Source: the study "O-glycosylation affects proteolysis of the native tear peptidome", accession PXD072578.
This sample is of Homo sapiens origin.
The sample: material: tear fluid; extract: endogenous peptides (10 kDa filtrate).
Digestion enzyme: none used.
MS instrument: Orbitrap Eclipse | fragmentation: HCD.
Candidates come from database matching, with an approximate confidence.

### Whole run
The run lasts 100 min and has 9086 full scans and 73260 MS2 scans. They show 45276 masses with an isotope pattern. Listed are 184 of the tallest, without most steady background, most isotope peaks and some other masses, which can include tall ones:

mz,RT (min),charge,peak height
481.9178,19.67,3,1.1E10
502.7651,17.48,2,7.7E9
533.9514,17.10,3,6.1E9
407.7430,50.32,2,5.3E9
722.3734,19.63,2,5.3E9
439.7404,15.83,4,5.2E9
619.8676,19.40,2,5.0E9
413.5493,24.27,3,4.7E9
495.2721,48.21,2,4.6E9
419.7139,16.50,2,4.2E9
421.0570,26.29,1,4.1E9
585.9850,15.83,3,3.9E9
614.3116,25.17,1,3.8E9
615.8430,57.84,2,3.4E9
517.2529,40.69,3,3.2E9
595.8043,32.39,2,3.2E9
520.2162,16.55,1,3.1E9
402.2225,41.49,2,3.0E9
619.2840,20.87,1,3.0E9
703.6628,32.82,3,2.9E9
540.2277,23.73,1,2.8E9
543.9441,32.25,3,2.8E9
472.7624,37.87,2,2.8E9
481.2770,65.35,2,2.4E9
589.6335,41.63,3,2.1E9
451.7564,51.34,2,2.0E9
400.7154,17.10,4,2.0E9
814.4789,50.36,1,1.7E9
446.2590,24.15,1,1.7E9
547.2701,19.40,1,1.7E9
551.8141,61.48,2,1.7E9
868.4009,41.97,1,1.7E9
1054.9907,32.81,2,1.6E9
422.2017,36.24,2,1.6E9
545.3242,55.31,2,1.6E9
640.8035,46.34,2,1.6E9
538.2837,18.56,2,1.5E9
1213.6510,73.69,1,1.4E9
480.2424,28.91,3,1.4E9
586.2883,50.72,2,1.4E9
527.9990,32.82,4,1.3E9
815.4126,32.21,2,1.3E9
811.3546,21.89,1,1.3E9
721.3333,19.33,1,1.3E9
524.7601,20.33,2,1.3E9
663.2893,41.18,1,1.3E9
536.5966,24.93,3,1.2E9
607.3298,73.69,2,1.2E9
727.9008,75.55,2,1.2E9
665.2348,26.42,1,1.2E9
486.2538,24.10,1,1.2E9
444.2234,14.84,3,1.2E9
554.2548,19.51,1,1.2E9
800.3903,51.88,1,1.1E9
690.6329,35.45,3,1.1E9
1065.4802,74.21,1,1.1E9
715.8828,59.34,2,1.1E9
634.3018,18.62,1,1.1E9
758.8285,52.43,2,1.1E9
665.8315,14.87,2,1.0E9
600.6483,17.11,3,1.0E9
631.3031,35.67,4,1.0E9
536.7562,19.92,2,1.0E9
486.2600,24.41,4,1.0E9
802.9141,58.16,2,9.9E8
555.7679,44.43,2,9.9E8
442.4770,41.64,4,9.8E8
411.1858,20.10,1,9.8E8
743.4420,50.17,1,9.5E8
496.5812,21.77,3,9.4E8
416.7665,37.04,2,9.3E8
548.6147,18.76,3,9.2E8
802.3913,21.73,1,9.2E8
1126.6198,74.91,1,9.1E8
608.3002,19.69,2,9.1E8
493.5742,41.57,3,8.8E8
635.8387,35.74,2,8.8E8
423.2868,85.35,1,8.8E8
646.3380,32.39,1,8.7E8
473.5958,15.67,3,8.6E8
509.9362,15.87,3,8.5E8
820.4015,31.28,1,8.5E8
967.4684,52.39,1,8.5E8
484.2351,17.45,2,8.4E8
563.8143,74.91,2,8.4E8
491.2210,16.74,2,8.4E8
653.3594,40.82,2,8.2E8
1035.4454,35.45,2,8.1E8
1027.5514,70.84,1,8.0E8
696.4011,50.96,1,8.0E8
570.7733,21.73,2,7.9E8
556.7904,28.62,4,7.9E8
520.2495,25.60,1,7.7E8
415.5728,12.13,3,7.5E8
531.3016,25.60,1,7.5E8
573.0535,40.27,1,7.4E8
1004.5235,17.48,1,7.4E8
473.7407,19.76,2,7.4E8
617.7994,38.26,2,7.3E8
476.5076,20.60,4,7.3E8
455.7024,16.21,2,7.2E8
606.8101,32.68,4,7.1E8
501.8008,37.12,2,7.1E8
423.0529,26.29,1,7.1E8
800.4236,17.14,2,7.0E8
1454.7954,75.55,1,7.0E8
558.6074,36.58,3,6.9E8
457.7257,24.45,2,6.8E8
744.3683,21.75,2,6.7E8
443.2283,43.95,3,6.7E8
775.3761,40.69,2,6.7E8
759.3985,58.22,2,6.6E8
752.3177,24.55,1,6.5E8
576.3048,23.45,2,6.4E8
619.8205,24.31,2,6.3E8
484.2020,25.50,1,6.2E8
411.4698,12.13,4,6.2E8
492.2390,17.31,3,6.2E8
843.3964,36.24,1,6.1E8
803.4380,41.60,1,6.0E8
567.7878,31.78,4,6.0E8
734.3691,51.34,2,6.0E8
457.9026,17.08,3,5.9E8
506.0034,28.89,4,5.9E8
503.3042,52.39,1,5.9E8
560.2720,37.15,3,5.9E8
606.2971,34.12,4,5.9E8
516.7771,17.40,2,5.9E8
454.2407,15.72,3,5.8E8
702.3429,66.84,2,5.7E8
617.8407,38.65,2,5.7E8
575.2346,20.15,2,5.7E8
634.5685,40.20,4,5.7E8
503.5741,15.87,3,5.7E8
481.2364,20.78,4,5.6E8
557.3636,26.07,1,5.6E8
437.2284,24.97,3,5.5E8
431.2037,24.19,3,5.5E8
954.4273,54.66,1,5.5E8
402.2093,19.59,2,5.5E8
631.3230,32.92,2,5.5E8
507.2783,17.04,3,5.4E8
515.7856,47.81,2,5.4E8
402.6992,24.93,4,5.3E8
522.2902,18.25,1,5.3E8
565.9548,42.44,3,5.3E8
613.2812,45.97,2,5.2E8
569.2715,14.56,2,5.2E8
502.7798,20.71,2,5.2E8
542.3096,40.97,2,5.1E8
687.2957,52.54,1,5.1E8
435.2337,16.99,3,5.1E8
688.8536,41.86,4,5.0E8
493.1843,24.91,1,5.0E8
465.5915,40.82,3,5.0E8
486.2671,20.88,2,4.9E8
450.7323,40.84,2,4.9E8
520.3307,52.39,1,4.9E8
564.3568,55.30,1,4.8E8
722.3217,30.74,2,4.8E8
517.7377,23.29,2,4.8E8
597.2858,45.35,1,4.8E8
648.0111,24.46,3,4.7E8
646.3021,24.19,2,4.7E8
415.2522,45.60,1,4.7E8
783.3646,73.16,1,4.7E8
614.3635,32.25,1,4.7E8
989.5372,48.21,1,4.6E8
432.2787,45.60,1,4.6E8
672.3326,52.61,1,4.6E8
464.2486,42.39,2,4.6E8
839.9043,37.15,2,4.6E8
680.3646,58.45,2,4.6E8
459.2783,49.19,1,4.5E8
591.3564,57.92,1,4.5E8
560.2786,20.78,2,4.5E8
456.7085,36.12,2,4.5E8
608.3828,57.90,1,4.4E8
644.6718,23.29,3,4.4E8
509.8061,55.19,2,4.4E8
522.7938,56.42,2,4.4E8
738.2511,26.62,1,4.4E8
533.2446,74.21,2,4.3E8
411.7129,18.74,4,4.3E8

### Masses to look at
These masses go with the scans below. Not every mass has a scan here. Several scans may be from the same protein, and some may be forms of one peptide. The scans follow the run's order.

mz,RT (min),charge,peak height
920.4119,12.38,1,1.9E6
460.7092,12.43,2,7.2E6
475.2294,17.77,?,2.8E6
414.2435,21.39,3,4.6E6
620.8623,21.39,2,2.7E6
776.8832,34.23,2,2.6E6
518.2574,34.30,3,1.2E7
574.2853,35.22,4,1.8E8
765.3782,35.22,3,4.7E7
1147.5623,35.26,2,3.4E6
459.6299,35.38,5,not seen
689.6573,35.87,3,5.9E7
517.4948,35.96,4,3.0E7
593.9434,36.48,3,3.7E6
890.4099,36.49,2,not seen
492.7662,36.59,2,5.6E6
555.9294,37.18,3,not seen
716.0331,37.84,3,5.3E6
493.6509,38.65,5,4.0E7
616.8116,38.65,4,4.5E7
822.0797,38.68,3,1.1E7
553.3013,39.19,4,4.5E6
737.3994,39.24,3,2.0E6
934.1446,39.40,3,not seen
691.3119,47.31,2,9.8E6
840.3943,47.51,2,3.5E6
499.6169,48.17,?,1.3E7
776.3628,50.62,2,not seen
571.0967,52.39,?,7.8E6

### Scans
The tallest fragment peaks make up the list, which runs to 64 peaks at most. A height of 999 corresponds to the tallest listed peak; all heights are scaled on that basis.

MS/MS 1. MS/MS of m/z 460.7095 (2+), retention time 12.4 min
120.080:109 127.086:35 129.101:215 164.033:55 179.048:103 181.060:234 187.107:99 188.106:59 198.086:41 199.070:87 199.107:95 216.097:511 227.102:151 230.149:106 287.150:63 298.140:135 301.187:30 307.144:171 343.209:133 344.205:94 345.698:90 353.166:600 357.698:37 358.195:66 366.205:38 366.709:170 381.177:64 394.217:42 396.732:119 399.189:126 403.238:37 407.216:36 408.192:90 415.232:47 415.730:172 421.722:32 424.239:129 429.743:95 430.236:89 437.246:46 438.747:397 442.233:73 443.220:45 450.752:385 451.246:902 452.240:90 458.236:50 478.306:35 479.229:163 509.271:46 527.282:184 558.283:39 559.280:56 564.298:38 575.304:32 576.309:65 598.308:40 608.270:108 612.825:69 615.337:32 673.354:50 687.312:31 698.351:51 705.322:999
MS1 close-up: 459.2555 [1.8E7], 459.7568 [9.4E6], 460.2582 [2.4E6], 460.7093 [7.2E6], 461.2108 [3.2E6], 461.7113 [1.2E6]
Likeliest peptide: SQPEATKC[+57.0215] (confidence 98%)
Protein: Lactotransferrin (LTF, P02788)
Peak identities: 179.05 is y1, 307.14 is y2, 408.19 is y3, 479.23 is y4, 608.27 is y5, 705.32 is y6, 353.17 is y6++, 216.10 is b2, 687.31 is y6-H2O, 198.09 is b2-H2O, 199.07 is b2-NH3, 188.11 is a2, 298.14 is int(PEA), 301.19 is int(ATK), 399.19 is int(PEAT), 527.28 is int(PEATK)

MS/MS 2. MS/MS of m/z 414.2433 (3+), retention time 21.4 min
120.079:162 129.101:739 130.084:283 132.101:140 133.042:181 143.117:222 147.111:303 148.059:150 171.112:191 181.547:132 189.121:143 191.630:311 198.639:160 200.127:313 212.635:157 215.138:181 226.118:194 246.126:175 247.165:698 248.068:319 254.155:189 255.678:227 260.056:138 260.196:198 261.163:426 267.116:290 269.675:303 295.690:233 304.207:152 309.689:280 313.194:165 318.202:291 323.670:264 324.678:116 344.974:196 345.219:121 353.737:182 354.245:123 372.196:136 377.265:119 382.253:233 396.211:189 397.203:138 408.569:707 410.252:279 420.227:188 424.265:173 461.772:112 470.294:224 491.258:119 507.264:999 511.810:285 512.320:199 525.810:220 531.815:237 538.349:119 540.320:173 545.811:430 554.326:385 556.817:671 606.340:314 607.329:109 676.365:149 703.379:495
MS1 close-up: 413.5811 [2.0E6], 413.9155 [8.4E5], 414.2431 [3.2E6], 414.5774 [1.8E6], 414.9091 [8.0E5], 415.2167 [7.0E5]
Likeliest peptide: KVRGPPVSC[+57.0215]IK (confidence 99%)
Protein: Lactotransferrin (LTF, P02788)
Peak identities: 147.11 is y1, 260.20 is y2, 420.23 is y3, 507.26 is y4, 606.34 is y5, 703.38 is y6, 556.82 is y10++, 538.35 is b5, 269.68 is b5++, 318.20 is b6++, 129.10 is y1-H2O, 130.08 is y1-NH3, 424.27 is b4-NH3, 212.64 is b4-NH3++, 261.16 is b5-NH3++, 309.69 is b6-NH3++, 408.57 is prec-NH3+++, 410.25 is int(VRGP), 133.04 is imm. C(cam)

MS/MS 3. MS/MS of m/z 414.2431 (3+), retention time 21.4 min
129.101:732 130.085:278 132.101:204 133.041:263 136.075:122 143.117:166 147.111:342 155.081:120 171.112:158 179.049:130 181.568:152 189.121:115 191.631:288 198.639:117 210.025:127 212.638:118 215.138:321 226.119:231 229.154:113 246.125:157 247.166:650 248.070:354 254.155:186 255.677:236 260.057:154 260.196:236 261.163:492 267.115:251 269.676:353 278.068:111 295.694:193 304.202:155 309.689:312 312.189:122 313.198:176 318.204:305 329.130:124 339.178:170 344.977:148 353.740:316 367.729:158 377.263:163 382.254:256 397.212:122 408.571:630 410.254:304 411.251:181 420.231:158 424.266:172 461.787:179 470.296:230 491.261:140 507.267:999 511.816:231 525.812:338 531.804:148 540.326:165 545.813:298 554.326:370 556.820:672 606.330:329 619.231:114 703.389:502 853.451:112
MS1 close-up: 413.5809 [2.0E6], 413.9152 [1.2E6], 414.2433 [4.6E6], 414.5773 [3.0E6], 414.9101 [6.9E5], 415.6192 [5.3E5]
Same precursor as scan 2 and at about the same time. The peaks in common include that scan's b6++, y1, y2, y3, y4, y5, y6 and y10++.
Likeliest peptide: KVRGPPVSC[+57.0215]IK (confidence 99%)
Protein: Lactotransferrin (LTF, P02788)
Peak identities: 147.11 is y1, 260.20 is y2, 420.23 is y3, 507.27 is y4, 606.33 is y5, 703.39 is y6, 556.82 is y10++, 269.68 is b5++, 318.20 is b6++, 411.25 is b8++, 491.26 is b9++, 129.10 is y1-H2O, 130.09 is y1-NH3, 424.27 is b4-NH3, 212.64 is b4-NH3++, 261.16 is b5-NH3++, 309.69 is b6-NH3++, 408.57 is prec-NH3+++, 313.20 is int(VRG), 410.25 is int(VRGP)

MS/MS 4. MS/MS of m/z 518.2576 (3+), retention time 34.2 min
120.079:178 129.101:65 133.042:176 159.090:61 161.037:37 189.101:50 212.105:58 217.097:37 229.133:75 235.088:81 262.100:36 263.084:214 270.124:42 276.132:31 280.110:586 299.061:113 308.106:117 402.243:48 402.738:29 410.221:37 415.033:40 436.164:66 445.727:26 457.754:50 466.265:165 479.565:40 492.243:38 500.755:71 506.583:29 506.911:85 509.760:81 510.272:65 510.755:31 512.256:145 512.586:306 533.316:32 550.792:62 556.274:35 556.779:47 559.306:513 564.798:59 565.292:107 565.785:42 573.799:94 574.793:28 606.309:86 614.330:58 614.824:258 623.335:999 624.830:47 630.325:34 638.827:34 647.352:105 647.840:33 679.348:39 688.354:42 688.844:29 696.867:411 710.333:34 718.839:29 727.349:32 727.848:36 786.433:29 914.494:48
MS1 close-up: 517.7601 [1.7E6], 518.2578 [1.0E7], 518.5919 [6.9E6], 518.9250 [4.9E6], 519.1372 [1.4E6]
Likeliest peptide: C[+57.0215]FQWQRNMRKV (confidence 99%)
Protein: Lactotransferrin (LTF, P02788)
Peak identities: 466.27 is y7++, 559.31 is y8++, 623.34 is y9++, 696.87 is y10++, 308.11 is b2, 436.16 is b3, 786.43 is y6-NH3, 914.49 is y7-NH3, 457.75 is y7-NH3++, 550.79 is y8-NH3++, 614.82 is y9-NH3++, 688.35 is y10-NH3++, 133.04 is a1, 280.11 is a2, 512.26 is prec-H2O+++, 512.59 is prec-NH3+++, 276.13 is int(FQ), 120.08 is imm. F, 159.09 is imm. W

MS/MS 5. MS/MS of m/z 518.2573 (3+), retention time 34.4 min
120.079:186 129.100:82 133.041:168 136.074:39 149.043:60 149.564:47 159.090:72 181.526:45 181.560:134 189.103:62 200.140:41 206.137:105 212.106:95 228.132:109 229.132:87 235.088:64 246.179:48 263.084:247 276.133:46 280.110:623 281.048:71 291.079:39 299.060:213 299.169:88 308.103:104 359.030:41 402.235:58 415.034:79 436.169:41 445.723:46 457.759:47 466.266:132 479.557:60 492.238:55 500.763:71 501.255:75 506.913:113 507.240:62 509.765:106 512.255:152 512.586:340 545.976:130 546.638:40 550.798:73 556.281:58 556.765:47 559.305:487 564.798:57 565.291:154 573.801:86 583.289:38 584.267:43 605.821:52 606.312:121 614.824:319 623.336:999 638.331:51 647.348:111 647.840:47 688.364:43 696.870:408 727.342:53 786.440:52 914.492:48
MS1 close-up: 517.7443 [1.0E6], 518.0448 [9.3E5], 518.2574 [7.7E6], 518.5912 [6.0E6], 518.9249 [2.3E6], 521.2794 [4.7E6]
The same precursor as scan 4 and at about the same time. Shared peaks include that scan's b2, b3, y7++, y8++, y9++ and y10++.
Likeliest peptide: C[+57.0215]FQWQRNMRKV (confidence 99%)
Protein: Lactotransferrin (LTF, P02788)
Peak identities: 246.18 is y2, 402.24 is y6++, 466.27 is y7++, 559.31 is y8++, 623.34 is y9++, 696.87 is y10++, 308.10 is b2, 436.17 is b3, 786.44 is y6-NH3, 914.49 is y7-NH3, 457.76 is y7-NH3++, 550.80 is y8-NH3++, 614.82 is y9-NH3++, 688.36 is y10-NH3++, 133.04 is a1, 280.11 is a2, 512.26 is prec-H2O+++, 512.59 is prec-NH3+++, 276.13 is int(FQ), 120.08 is imm. F, 159.09 is imm. W

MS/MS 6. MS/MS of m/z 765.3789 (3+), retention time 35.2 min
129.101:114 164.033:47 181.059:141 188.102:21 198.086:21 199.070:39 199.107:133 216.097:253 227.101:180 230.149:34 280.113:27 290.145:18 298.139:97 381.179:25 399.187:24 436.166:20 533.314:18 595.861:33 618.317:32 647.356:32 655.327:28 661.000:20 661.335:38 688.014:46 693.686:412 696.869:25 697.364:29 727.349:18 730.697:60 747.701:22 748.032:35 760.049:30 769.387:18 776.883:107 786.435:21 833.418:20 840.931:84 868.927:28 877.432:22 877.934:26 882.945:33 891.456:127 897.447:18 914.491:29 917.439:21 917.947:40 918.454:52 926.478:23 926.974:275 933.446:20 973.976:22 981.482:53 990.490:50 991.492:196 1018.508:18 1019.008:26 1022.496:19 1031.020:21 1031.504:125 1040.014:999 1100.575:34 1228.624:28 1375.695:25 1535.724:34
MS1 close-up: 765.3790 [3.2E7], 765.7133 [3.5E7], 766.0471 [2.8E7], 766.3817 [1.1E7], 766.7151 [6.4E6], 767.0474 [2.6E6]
Likeliest peptide: SQPEATKC[+57.0215]FQWQRNMRKV (confidence 99%)
Protein: Lactotransferrin (LTF, P02788)
Peak identities: 533.31 is y4, 647.36 is y5, 696.87 is y10++, 776.88 is y11++, 840.93 is y12++, 891.46 is y13++, 926.97 is y14++, 991.49 is y15++, 661.34 is y15+++, 1040.01 is y16++, 693.69 is y16+++, 216.10 is b2, 786.44 is y6-NH3, 914.49 is y7-NH3, 1100.58 is y8-NH3, 1228.62 is y9-NH3, 1375.70 is y10-NH3, 1535.72 is y11-NH3, 882.95 is y13-NH3++, 918.45 is y14-NH3++, 1031.02 is y16-H2O++, 1031.50 is y16-NH3++, 198.09 is b2-H2O, 199.07 is b2-NH3, 188.10 is a2, 199.11 is int(PE-CO), 227.10 is int(PE), 230.15 is int(TK), 298.14 is int(PEA), 399.19 is int(PEAT), 436.17 is int(C[+57.0215]FQ)

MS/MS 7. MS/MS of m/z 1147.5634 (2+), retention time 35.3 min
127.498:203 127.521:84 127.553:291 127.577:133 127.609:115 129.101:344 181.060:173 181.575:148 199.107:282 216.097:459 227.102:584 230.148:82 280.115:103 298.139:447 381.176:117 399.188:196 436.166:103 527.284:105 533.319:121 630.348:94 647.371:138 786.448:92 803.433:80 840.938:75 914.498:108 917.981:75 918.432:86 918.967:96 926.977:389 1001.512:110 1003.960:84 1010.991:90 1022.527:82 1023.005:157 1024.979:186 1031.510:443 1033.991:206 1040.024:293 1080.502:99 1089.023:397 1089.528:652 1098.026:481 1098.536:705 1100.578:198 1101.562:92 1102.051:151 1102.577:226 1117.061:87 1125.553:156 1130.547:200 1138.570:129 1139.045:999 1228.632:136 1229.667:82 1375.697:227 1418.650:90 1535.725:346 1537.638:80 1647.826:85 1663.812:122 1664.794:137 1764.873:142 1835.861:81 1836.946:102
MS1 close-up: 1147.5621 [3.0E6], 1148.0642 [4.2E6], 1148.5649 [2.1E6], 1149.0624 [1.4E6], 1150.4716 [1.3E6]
Same neutral mass as scan 6, in a different charge state and at about the same time. The peaks in common include that scan's b2, y4, y5, y12++, y14++ and y16++.
Likeliest peptide: SQPEATKC[+57.0215]FQWQRNMRKV (confidence 90%)
Protein: Lactotransferrin (LTF, P02788)
Peak identities: 533.32 is y4, 647.37 is y5, 840.94 is y12++, 926.98 is y14++, 1040.02 is y16++, 216.10 is b2, 1024.98 is b16++, 1089.02 is b17++, 630.35 is y5-NH3, 786.45 is y6-NH3, 914.50 is y7-NH3, 1100.58 is y8-NH3, 1228.63 is y9-NH3, 1375.70 is y10-NH3, 1535.73 is y11-NH3, 1663.81 is y12-NH3, 1764.87 is y13-NH3, 917.98 is y14-H2O++, 1031.51 is y16-NH3++, 1080.50 is b17-NH3++, 1138.57 is prec-H2O++, 1139.05 is prec-NH3++, 298.14 is int(PEA), 399.19 is int(PEAT), 436.17 is int(C[+57.0215]FQ), 527.28 is int(PEATK), 1089.53 is b17++ 13C

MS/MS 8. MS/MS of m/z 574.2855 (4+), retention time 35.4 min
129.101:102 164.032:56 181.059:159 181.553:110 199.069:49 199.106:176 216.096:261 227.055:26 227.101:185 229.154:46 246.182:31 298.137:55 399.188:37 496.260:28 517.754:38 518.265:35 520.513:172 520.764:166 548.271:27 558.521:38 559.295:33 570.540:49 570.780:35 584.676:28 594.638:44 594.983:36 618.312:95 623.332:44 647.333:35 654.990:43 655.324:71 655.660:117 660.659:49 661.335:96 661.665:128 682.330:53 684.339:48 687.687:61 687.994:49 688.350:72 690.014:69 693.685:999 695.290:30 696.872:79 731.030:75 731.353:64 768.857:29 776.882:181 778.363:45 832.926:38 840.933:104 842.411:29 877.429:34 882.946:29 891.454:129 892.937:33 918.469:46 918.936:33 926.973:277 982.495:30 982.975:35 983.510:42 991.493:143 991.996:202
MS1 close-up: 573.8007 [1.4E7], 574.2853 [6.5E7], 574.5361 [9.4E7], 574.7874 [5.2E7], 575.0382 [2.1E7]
The same neutral mass as scan 7, at another charge and at about the same time. Shared peaks include that scan's b2, y12++ and y14++.
Likeliest peptide: SQPEATKC[+57.0215]FQWQRNMRKV (confidence 99%)
Protein: Lactotransferrin (LTF, P02788)
Peak identities: 246.18 is y2, 559.30 is y8++, 623.33 is y9++, 696.87 is y10++, 776.88 is y11++, 518.27 is y11+++, 840.93 is y12++, 891.45 is y13++, 594.64 is y13+++, 926.97 is y14++, 618.31 is y14+++, 991.49 is y15++, 661.34 is y15+++, 693.69 is y16+++, 520.51 is y16++++, 216.10 is b2, 229.15 is y2-NH3, 688.35 is y10-NH3++, 882.95 is y13-NH3++, 918.47 is y14-NH3++, 982.50 is y15-H2O++, 982.98 is y15-NH3++, 199.07 is b2-NH3, 199.11 is int(PE-CO), 227.10 is int(PE), 298.14 is int(PEA), 399.19 is int(PEAT), 520.76 is y16++++ 13C, 661.67 is y15+++ 13C, 992.00 is y15++ 13C

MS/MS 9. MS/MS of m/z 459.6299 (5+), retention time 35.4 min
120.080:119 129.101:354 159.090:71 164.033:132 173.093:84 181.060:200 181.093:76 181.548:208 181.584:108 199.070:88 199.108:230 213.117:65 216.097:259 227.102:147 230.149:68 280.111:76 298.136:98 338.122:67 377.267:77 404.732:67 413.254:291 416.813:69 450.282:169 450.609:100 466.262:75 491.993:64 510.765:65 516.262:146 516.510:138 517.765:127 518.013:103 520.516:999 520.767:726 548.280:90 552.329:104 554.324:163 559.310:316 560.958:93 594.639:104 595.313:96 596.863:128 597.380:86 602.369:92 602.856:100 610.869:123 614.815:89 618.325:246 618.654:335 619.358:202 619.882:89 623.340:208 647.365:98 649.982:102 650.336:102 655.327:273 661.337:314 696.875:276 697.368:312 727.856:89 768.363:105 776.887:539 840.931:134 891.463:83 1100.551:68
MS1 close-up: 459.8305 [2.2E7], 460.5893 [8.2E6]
Same neutral mass as scan 8, in a different charge state and at about the same time. The peaks in common include that scan's y9++, y10++, y11++, y12++, y13++, y13+++, y14+++ and y15+++.
Likeliest peptide: SQPEATKC[+57.0215]FQWQRNMRKV (confidence 99%)
Protein: Lactotransferrin (LTF, P02788)
Peak identities: 647.37 is y5, 466.26 is y7++, 559.31 is y8++, 623.34 is y9++, 696.88 is y10++, 776.89 is y11++, 840.93 is y12++, 560.96 is y12+++, 891.46 is y13++, 594.64 is y13+++, 618.33 is y14+++, 661.34 is y15+++, 216.10 is b2, 614.82 is y9-NH3++, 768.36 is y11-NH3++, 199.07 is b2-NH3, 120.08 is imm. F, 159.09 is imm. W, 618.65 is y14+++ 13C

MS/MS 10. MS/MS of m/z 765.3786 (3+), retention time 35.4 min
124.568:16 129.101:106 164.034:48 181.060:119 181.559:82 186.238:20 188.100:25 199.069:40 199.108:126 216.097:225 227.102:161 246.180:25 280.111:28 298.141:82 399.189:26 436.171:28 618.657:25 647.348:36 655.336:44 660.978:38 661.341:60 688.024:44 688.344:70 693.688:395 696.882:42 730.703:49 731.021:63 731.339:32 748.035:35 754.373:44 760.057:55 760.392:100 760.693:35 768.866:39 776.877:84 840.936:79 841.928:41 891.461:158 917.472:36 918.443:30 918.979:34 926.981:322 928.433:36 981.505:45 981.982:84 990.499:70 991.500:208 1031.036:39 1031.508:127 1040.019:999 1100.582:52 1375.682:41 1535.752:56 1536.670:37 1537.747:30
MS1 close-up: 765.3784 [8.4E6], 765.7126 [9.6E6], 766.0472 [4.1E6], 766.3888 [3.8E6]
The same neutral mass as scan 9, at another charge and at about the same time. Shared peaks include that scan's b2, y10++, y11++, y12++, y13++ and y15+++.
Likeliest peptide: SQPEATKC[+57.0215]FQWQRNMRKV (confidence 90%)
Protein: Lactotransferrin (LTF, P02788)
Peak identities: 246.18 is y2, 696.88 is y10++, 776.88 is y11++, 840.94 is y12++, 891.46 is y13++, 926.98 is y14++, 991.50 is y15++, 661.34 is y15+++, 1040.02 is y16++, 693.69 is y16+++, 216.10 is b2, 1100.58 is y8-NH3, 1375.68 is y10-NH3, 688.34 is y10-NH3++, 1535.75 is y11-NH3, 1031.04 is y16-H2O++, 1031.51 is y16-NH3++, 199.07 is b2-NH3, 188.10 is a2, 199.11 is int(PE-CO), 227.10 is int(PE), 298.14 is int(PEA), 399.19 is int(PEAT)

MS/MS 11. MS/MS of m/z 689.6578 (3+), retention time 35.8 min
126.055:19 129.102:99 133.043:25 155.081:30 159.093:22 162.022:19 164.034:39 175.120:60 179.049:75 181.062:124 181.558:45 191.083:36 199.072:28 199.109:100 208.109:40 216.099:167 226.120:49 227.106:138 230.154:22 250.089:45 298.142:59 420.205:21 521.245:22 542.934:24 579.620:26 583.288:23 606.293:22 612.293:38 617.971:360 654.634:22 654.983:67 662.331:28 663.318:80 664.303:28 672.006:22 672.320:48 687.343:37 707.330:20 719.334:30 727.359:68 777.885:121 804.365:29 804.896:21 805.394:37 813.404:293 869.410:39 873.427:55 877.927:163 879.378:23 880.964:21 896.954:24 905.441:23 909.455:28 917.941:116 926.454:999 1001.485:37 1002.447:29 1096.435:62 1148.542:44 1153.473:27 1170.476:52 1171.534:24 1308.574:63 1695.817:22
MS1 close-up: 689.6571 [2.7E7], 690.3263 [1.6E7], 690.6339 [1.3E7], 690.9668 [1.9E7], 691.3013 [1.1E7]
Compared with scan 7, this peptide measures about 227.16 Da lighter. Recurring here: that scan's b2. Shifted by that mass, divided by the ion's charge: scan 7's y5 to 420.21 (y3 here), y12++ to 727.36 (y10++ here), y14++ to 813.40 (y12++ here), y16++ to 926.45 (y14++ here).
Likeliest peptide: SQPEATKC[+57.0215]FQWQRNMR (confidence 99%)
Protein: Lactotransferrin (LTF, P02788)
Peak identities: 175.12 is y1, 420.21 is y3, 583.29 is y8++, 663.32 is y9++, 727.36 is y10++, 777.89 is y11++, 813.40 is y12++, 877.93 is y13++, 926.45 is y14++, 617.97 is y14+++, 216.10 is b2, 687.34 is y5-NH3, 873.43 is y6-NH3, 1001.49 is y7-NH3, 1148.54 is y8-NH3, 1308.57 is y9-NH3, 804.90 is y12-NH3++, 869.41 is y13-NH3++, 917.94 is y14-NH3++, 199.07 is b2-NH3, 199.11 is int(PE-CO), 226.12 is int(QP), 227.11 is int(PE), 230.15 is int(TK), 298.14 is int(PEA), 133.04 is imm. C(cam), 159.09 is imm. W, 805.39 is y12-NH3++ 13C

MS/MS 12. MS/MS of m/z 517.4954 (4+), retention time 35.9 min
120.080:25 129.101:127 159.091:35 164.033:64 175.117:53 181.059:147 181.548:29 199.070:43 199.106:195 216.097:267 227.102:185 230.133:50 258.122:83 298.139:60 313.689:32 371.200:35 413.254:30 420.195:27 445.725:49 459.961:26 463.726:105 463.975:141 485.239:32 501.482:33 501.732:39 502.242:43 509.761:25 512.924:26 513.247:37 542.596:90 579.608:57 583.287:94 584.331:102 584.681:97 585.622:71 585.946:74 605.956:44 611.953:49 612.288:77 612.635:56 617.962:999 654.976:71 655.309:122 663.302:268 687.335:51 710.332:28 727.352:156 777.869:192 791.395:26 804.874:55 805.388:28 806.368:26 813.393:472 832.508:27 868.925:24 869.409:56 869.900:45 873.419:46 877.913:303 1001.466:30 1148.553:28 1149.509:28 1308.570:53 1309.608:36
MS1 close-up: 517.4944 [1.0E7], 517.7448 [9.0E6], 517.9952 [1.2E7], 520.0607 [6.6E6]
Same neutral mass as scan 11, at another charge and at about the same time. Recurring here: that scan's y3, y8++, y9++, y10++, y11++, y12++, y13++ and y14+++.
Likeliest peptide: SQPEATKC[+57.0215]FQWQRNMR (confidence 99%)
Protein: Lactotransferrin (LTF, P02788)
Peak identities: 175.12 is y1, 420.20 is y3, 445.73 is y6++, 509.76 is y7++, 583.29 is y8++, 663.30 is y9++, 727.35 is y10++, 485.24 is y10+++, 777.87 is y11++, 813.39 is y12++, 542.60 is y12+++, 877.91 is y13++, 585.62 is y13+++, 617.96 is y14+++, 463.73 is y14++++, 216.10 is b2, 687.34 is y5-NH3, 873.42 is y6-NH3, 1001.47 is y7-NH3, 1148.55 is y8-NH3, 1308.57 is y9-NH3, 804.87 is y12-NH3++, 868.93 is y13-H2O++, 869.41 is y13-NH3++, 199.07 is b2-NH3, 513.25 is prec-NH3++++, 199.11 is int(PE-CO), 227.10 is int(PE), 298.14 is int(PEA), 120.08 is imm. F, 159.09 is imm. W, 463.98 is y14++++ 13C

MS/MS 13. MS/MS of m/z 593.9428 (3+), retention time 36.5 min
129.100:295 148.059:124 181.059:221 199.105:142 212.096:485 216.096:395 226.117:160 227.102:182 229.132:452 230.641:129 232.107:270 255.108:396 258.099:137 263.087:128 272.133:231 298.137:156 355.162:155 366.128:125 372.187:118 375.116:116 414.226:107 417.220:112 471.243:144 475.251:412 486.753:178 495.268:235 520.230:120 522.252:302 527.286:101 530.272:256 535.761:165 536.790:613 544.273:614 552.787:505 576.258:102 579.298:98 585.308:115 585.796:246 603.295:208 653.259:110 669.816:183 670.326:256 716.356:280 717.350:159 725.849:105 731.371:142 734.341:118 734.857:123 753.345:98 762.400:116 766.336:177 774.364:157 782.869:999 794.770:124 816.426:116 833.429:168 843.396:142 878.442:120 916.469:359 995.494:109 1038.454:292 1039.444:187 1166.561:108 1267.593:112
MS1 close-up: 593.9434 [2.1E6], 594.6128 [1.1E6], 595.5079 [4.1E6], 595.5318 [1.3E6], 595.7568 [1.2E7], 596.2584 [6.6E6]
Relative to scan 11, the neutral mass is about 287.14 Da lighter. The peaks in common include that scan's b2. Shifted by that mass, divided by the ion's charge: that scan's y12++ to 669.82 (y10++ here), y13++ to 734.34 (y11++ here), y14++ to 782.87 (y12++ here).
Likeliest peptide: SQPEATKC[+57.0215]FQWQRN (confidence 99%)
Protein: Lactotransferrin (LTF, P02788)
Peak identities: 417.22 is y3, 603.30 is y4, 731.37 is y5, 878.44 is y6, 1038.45 is y7, 1166.56 is y8, 1267.59 is y9, 669.82 is y10++, 734.34 is y11++, 782.87 is y12++, 216.10 is b2, 272.13 is y2-NH3, 774.36 is y12-NH3++, 298.14 is int(PEA), 355.16 is int(QPE), 471.24 is int(WQR)

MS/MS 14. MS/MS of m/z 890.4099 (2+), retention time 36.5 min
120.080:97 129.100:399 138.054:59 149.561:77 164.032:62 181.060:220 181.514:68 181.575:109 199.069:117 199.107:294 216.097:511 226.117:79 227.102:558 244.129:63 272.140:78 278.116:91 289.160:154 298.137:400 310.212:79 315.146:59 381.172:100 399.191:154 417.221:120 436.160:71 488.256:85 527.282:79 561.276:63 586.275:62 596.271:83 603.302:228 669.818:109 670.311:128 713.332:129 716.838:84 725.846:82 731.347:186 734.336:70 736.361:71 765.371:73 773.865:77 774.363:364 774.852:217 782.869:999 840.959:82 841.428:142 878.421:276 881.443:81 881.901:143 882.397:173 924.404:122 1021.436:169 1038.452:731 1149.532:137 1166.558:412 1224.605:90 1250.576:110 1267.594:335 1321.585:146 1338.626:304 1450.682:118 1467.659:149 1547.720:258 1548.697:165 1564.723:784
The same neutral mass as scan 13, in a different charge state and at about the same time. Shared peaks include scan 13's y3, y4, y7, y8, y9, y10++, y11++ and y12++.
Likeliest peptide: SQPEATKC[+57.0215]FQWQRN (confidence 99%)
Protein: Lactotransferrin (LTF, P02788)
Peak identities: 289.16 is y2, 417.22 is y3, 603.30 is y4, 731.35 is y5, 878.42 is y6, 1038.45 is y7, 1166.56 is y8, 1267.59 is y9, 1338.63 is y10, 669.82 is y10++, 1467.66 is y11, 734.34 is y11++, 1564.72 is y12, 782.87 is y12++, 216.10 is b2, 272.14 is y2-NH3, 586.28 is y4-NH3, 1021.44 is y7-NH3, 1149.53 is y8-NH3, 1250.58 is y9-NH3, 1321.59 is y10-NH3, 1547.72 is y12-NH3, 773.87 is y12-H2O++, 774.36 is y12-NH3++, 199.07 is b2-NH3, 596.27 is b6-H2O, 881.90 is prec-NH3++, 199.11 is int(PE-CO), 226.12 is int(QP), 227.10 is int(PE), 298.14 is int(PEA), 315.15 is int(QW), 436.16 is int(C[+57.0215]FQ), 527.28 is int(PEATK), 120.08 is imm. F, 882.40 is prec-NH3++ 13C

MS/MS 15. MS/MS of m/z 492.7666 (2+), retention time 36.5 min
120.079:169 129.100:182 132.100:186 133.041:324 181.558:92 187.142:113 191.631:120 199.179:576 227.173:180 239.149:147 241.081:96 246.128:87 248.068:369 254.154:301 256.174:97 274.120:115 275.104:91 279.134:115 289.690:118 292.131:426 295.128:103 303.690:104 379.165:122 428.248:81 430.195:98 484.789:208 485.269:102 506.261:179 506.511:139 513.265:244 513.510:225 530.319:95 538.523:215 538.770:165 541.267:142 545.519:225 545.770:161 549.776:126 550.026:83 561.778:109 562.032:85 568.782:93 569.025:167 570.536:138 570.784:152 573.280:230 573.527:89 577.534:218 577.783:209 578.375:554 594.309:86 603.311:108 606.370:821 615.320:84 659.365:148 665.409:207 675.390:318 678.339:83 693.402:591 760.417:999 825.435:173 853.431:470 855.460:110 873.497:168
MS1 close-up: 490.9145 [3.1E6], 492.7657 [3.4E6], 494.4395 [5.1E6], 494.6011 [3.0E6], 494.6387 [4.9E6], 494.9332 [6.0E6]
Likeliest peptide: VRGPPVSC[+57.0215]I (confidence 99%)
Protein: Lactotransferrin (LTF, P02788)
Peak identities: 132.10 is y1, 292.13 is y2, 379.17 is y3, 256.17 is b2, 254.15 is b5++, 606.37 is b6, 303.69 is b6++, 693.40 is b7, 853.43 is b8, 274.12 is y2-H2O, 239.15 is b2-NH3, 675.39 is b7-H2O, 578.38 is a6, 665.41 is a7, 825.44 is a8, 133.04 is imm. C(cam)

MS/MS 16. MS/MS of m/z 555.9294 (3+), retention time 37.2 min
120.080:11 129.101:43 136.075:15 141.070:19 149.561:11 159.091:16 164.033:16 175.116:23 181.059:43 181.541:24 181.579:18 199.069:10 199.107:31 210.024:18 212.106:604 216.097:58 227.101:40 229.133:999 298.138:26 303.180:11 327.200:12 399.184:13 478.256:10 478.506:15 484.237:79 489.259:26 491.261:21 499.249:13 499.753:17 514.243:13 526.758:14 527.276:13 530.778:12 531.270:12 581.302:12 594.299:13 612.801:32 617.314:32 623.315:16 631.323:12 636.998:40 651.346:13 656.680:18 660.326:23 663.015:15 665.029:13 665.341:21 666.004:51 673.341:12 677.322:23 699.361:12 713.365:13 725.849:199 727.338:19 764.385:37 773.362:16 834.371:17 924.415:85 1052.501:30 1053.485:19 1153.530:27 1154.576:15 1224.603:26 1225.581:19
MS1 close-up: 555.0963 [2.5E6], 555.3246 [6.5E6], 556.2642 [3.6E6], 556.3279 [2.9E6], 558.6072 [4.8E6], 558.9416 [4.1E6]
Relative to scan 14, the neutral mass is about 114.04 Da lighter. Shared peaks include that scan's b2. Shifted by that mass: scan 14's y2 to 175.12 (y1 here), y3 to 303.18 (y2 here), y4 to 489.26 (y3 here), y5 to 617.31 (y4 here), y6 to 764.39 (y5 here).
Likeliest peptide: SQPEATKC[+57.0215]FQWQR (confidence 99%)
Protein: Lactotransferrin (LTF, P02788)
Peak identities: 175.12 is y1, 303.18 is y2, 489.26 is y3, 617.31 is y4, 764.39 is y5, 924.42 is y6, 1052.50 is y7, 526.76 is y7++, 1224.60 is y9, 612.80 is y9++, 677.32 is y10++, 725.85 is y11++, 484.24 is y11+++, 216.10 is b2, 199.07 is b2-NH3, 120.08 is imm. F, 159.09 is imm. W

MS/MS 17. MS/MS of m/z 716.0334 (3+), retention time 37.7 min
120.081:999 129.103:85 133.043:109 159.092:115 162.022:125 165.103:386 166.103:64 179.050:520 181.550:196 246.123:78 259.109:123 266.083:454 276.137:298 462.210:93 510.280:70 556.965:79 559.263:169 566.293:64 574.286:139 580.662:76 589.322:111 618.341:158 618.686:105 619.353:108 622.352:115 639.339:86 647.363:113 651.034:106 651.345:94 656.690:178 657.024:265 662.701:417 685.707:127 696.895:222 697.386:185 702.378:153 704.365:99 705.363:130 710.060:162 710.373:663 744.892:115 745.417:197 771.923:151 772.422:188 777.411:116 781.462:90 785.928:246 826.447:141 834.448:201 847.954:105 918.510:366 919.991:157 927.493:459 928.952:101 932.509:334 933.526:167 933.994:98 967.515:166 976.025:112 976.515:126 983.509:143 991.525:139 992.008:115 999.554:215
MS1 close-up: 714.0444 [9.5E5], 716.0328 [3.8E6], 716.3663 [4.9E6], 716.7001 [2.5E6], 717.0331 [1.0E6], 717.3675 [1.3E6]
Likeliest peptide: FQWQRNMRKVRGPPVSC[+57.0215] (confidence 90%)
Protein: Lactotransferrin (LTF, P02788)
Peak identities: 179.05 is y1, 266.08 is y2, 559.26 is y5, 999.55 is y9, 276.14 is b2, 462.21 is b3, 574.29 is b8++, 927.49 is y15-NH3++, 991.53 is y16-NH3++, 259.11 is b2-NH3, 785.93 is b12-NH3++, 834.45 is b13-NH3++, 932.51 is b15-NH3++, 976.03 is b16-NH3++, 710.37 is prec-NH3+++, 120.08 is imm. F, 133.04 is imm. C(cam), 159.09 is imm. W

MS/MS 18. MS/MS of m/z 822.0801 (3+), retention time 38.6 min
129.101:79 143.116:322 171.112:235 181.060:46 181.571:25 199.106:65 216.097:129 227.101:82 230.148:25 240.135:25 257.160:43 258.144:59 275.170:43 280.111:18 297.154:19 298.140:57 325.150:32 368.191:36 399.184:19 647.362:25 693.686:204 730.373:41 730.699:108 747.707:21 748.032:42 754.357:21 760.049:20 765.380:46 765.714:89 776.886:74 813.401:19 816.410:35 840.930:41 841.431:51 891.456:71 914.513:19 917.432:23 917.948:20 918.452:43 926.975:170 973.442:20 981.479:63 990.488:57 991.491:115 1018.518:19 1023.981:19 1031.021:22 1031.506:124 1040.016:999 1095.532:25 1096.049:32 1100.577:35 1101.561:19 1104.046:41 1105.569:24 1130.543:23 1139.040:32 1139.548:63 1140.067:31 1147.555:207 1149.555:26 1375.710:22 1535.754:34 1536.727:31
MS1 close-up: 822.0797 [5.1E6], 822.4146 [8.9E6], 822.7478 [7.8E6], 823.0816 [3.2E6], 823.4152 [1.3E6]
Compared with scan 6, the neutral mass is about 170.10 Da heavier. Shared peaks include scan 6's y5, y11++, y12++, y13++, y14++, y15++ and y16++.
Likeliest peptide: AVSQPEATKC[+57.0215]FQWQRNMRKV (confidence 90%)
Protein: Lactotransferrin (LTF, P02788)
Peak identities: 647.36 is y5, 776.89 is y11++, 840.93 is y12++, 891.46 is y13++, 926.98 is y14++, 991.49 is y15++, 1040.02 is y16++, 1104.05 is y17++, 1147.56 is y18++, 765.38 is y18+++, 171.11 is b2, 258.14 is b3, 1100.58 is y8-NH3, 1375.71 is y10-NH3, 918.45 is y14-NH3++, 1031.02 is y16-H2O++, 1031.51 is y16-NH3++, 1095.53 is y17-NH3++, 1139.04 is y18-NH3++, 240.14 is b3-H2O, 368.19 is b4-H2O, 143.12 is a2, 230.15 is a3, 816.41 is prec-NH3+++, 199.11 is int(PE-CO), 216.10 is int(SQ), 227.10 is int(PE), 298.14 is int(PEA), 399.18 is int(PEAT), 765.71 is y18+++ 13C, 841.43 is y12++ 13C, 1139.55 is y18-NH3++ 13C

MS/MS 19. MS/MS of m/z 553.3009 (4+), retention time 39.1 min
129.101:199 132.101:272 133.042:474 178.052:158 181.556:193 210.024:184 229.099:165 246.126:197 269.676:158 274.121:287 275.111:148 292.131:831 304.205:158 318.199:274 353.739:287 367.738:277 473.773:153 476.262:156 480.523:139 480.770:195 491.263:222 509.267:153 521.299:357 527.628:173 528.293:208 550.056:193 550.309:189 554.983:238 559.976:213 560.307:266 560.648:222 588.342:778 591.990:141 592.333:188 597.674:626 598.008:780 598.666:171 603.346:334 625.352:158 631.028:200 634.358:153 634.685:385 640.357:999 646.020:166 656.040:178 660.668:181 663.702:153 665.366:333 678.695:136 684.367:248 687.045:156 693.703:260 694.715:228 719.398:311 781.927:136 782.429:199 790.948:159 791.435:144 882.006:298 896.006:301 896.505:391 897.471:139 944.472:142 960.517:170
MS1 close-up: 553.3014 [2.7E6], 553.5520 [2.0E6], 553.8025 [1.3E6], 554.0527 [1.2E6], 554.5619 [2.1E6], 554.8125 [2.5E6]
Relative to scan 3, the neutral mass is about 969.47 Da heavier. The peaks in common include scan 3's b5++, b6++ and b9++.
Likeliest peptide: KVRGPPVSC[+57.0215]IKRDSPIQC[+57.0215]I (confidence 99%)
Protein: Lactotransferrin (LTF, P02788)
Peak identities: 132.10 is y1, 292.13 is y2, 694.72 is y18+++, 269.68 is b5++, 318.20 is b6++, 367.74 is b7++, 491.26 is b9++, 790.95 is b14++, 527.63 is b14+++, 559.98 is b15+++, 896.01 is b16++, 597.67 is b16+++, 640.36 is b17+++, 693.70 is b18+++, 274.12 is y2-H2O, 603.35 is b11-NH3++, 781.93 is b14-H2O++, 782.43 is b14-NH3++, 133.04 is imm. C(cam), 560.31 is b15+++ 13C, 598.01 is b16+++ 13C, 896.51 is b16++ 13C

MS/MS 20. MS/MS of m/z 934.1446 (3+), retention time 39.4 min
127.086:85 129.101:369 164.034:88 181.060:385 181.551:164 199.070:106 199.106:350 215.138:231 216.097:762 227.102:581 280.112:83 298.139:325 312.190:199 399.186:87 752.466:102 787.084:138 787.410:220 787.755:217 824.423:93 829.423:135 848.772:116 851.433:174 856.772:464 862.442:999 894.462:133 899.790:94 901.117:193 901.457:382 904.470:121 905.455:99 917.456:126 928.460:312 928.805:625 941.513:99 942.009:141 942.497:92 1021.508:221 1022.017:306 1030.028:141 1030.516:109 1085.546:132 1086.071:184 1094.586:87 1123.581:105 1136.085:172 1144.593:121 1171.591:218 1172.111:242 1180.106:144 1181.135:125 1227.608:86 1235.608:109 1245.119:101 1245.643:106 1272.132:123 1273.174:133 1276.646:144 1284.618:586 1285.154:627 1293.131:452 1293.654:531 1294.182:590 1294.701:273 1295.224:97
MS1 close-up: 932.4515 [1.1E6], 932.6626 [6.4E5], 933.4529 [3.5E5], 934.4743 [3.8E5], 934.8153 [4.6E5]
Against scan 6, this peptide measures about 506.30 Da heavier. The peaks in common include that scan's b2. Moved by the same mass, divided by the ion's charge: that scan's y11++ to 1030.03 (y16++ here), y13++ to 1144.59 (y18++ here), y16+++ to 862.44 (y21+++ here).
Likeliest peptide: SQPEATKC[+57.0215]FQWQRNMRKVRGPPV (confidence 90%)
Protein: Lactotransferrin (LTF, P02788)
Peak identities: 215.14 is y2, 312.19 is y3, 1030.03 is y16++, 1144.59 is y18++, 862.44 is y21+++, 216.10 is b2, 1245.12 is b20++, 1293.65 is b21++, 1021.51 is y16-NH3++, 1136.09 is y18-NH3++, 199.07 is b2-NH3, 928.46 is prec-NH3+++, 298.14 is int(PEA), 399.19 is int(PEAT), 1022.02 is y16-NH3++ 13C

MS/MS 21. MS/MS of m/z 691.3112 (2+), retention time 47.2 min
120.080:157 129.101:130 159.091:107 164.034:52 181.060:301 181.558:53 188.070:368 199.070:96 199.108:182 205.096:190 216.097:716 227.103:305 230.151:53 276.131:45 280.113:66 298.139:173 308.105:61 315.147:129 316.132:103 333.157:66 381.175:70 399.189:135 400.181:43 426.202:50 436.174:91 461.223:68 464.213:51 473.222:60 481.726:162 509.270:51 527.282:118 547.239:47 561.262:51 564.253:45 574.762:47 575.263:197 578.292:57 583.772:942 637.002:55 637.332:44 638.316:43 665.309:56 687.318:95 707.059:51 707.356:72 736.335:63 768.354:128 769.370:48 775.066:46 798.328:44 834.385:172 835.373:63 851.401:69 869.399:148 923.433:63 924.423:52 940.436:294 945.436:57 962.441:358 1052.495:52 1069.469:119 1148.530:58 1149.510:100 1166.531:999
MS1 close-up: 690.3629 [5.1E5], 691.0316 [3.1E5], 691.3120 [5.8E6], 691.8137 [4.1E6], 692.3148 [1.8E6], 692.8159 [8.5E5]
Against scan 16, the neutral mass is about 284.16 Da lighter. The peaks in common include that scan's b2. Moved by the same mass, divided by the ion's charge: that scan's y3 to 205.10 (y1 here), y4 to 333.16 (y2 here), y7 to 768.35 (y5 here), y9 to 940.44 (y7 here), y11++ to 583.77 (y9++ here).
Likeliest peptide: SQPEATKC[+57.0215]FQW (confidence 99%)
Protein: Lactotransferrin (LTF, P02788)
Peak identities: 205.10 is y1, 333.16 is y2, 768.35 is y5, 869.40 is y6, 940.44 is y7, 1069.47 is y8, 1166.53 is y9, 583.77 is y9++, 216.10 is b2, 315.15 is y2-H2O, 316.13 is y2-NH3, 851.40 is y6-H2O, 426.20 is y6-H2O++, 1148.53 is y9-H2O, 1149.51 is y9-NH3, 574.76 is y9-H2O++, 575.26 is y9-NH3++, 199.07 is b2-NH3, 199.11 is int(PE-CO), 227.10 is int(PE), 230.15 is int(TK), 280.11 is int(C[+57.0215]F-CO), 298.14 is int(PEA), 308.11 is int(C[+57.0215]F), 399.19 is int(PEAT), 527.28 is int(PEATK), 687.32 is int(PEATKC[+57.0215]), 120.08 is imm. F, 159.09 is imm. W

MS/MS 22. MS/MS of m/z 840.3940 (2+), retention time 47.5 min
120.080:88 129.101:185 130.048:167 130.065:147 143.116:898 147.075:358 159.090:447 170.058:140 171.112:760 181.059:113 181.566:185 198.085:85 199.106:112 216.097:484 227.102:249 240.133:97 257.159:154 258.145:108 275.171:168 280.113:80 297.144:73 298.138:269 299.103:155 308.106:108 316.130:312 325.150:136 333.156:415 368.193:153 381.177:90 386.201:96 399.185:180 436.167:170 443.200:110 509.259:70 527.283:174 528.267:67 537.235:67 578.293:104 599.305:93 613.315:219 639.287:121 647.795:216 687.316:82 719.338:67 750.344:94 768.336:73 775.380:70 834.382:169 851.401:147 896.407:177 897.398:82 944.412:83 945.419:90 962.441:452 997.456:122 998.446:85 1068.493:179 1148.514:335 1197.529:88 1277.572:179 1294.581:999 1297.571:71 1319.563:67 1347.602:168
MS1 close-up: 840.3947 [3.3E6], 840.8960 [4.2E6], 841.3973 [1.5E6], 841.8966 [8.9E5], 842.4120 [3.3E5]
Against scan 18, this peptide measures about 784.45 Da lighter. The peaks in common include scan 18's b2 and b3. Moved by the same mass, divided by the ion's charge: scan 18's y16++ to 647.80 (y10++ here).
Likeliest peptide: AVSQPEATKC[+57.0215]FQWQ (confidence 98%)
Protein: Lactotransferrin (LTF, P02788)
Peak identities: 147.08 is y1, 333.16 is y2, 896.41 is y6, 997.46 is y7, 1068.49 is y8, 1197.53 is y9, 1294.58 is y10, 647.80 is y10++, 171.11 is b2, 258.15 is b3, 386.20 is b4, 130.05 is y1-NH3, 316.13 is y2-NH3, 443.20 is y3-H2O, 1277.57 is y10-NH3, 639.29 is y10-NH3++, 240.13 is b3-H2O, 368.19 is b4-H2O, 143.12 is a2, 198.09 is int(SQ-H2O), 199.11 is int(PE-CO), 216.10 is int(SQ), 227.10 is int(PE), 298.14 is int(PEA), 308.11 is int(C[+57.0215]F), 399.19 is int(PEAT), 527.28 is int(PEATK), 120.08 is imm. F, 159.09 is imm. W

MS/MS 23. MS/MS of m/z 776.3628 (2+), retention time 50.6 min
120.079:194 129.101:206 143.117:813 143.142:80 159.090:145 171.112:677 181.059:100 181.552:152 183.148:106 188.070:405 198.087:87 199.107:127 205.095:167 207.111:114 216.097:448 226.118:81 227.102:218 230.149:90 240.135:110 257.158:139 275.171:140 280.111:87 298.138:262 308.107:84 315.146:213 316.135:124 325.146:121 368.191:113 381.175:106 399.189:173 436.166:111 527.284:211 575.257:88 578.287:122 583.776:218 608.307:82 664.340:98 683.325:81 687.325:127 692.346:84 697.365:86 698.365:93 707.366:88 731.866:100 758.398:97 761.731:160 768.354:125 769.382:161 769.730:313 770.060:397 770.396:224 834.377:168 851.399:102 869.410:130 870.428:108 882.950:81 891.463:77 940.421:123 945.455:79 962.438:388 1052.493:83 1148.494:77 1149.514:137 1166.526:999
Against scan 22, this peptide measures about 128.06 Da lighter. Shared peaks include scan 22's b2. Moved by the same mass: scan 22's y2 to 205.10 (y1 here), y6 to 768.35 (y5 here), y7 to 869.41 (y6 here), y8 to 940.42 (y7 here), y10 to 1166.53 (y9 here).
Likeliest peptide: AVSQPEATKC[+57.0215]FQW (confidence 99%)
Protein: Lactotransferrin (LTF, P02788)
Peak identities: 205.10 is y1, 768.35 is y5, 869.41 is y6, 940.42 is y7, 1166.53 is y9, 583.78 is y9++, 171.11 is b2, 683.33 is b7, 315.15 is y2-H2O, 316.14 is y2-NH3, 851.40 is y6-H2O, 1149.51 is y9-NH3, 575.26 is y9-NH3++, 240.14 is b3-H2O, 368.19 is b4-H2O, 143.12 is a2, 230.15 is a3, 298.14 is int(PEA), 436.17 is int(C[+57.0215]FQ), 527.28 is int(PEATK), 120.08 is imm. F, 159.09 is imm. W

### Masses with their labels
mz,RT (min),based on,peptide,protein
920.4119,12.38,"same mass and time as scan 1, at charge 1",SQPEATKC[+57.0215],LTF
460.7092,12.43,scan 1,SQPEATKC[+57.0215],LTF
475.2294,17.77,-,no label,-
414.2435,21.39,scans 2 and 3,KVRGPPVSC[+57.0215]IK,LTF
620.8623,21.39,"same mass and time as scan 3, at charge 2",KVRGPPVSC[+57.0215]IK,LTF
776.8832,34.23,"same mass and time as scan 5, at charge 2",C[+57.0215]FQWQRNMRKV,LTF
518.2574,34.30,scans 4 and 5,C[+57.0215]FQWQRNMRKV,LTF
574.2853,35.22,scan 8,SQPEATKC[+57.0215]FQWQRNMRKV,LTF
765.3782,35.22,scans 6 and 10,SQPEATKC[+57.0215]FQWQRNMRKV,LTF
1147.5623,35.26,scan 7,SQPEATKC[+57.0215]FQWQRNMRKV,LTF
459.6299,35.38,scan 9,SQPEATKC[+57.0215]FQWQRNMRKV,LTF
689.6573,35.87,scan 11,SQPEATKC[+57.0215]FQWQRNMR,LTF
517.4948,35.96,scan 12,SQPEATKC[+57.0215]FQWQRNMR,LTF
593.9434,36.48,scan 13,SQPEATKC[+57.0215]FQWQRN,LTF
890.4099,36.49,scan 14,SQPEATKC[+57.0215]FQWQRN,LTF
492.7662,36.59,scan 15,VRGPPVSC[+57.0215]I,LTF
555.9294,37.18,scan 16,SQPEATKC[+57.0215]FQWQR,LTF
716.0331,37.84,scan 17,FQWQRNMRKVRGPPVSC[+57.0215],LTF
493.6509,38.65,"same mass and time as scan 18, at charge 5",AVSQPEATKC[+57.0215]FQWQRNMRKV,LTF
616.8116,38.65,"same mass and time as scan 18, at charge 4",AVSQPEATKC[+57.0215]FQWQRNMRKV,LTF
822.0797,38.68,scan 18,AVSQPEATKC[+57.0215]FQWQRNMRKV,LTF
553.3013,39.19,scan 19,KVRGPPVSC[+57.0215]IKRDSPIQC[+57.0215]I,LTF
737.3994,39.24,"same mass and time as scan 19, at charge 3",KVRGPPVSC[+57.0215]IKRDSPIQC[+57.0215]I,LTF
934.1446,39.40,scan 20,SQPEATKC[+57.0215]FQWQRNMRKVRGPPV,LTF
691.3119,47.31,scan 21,SQPEATKC[+57.0215]FQW,LTF
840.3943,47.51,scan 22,AVSQPEATKC[+57.0215]FQWQ,LTF
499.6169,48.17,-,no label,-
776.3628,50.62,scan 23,AVSQPEATKC[+57.0215]FQW,LTF
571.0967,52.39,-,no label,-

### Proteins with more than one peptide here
- Scans 1, 2, 3, 4, 5, 6, 7, 8, 9, 10, 11, 12, 13, 14, 15, 16, 17, 18, 19, 20, 21, 22 and 23: 15 peptides of Lactotransferrin (LTF, P02788). These scans cover residues 29-65 of its 710 residues.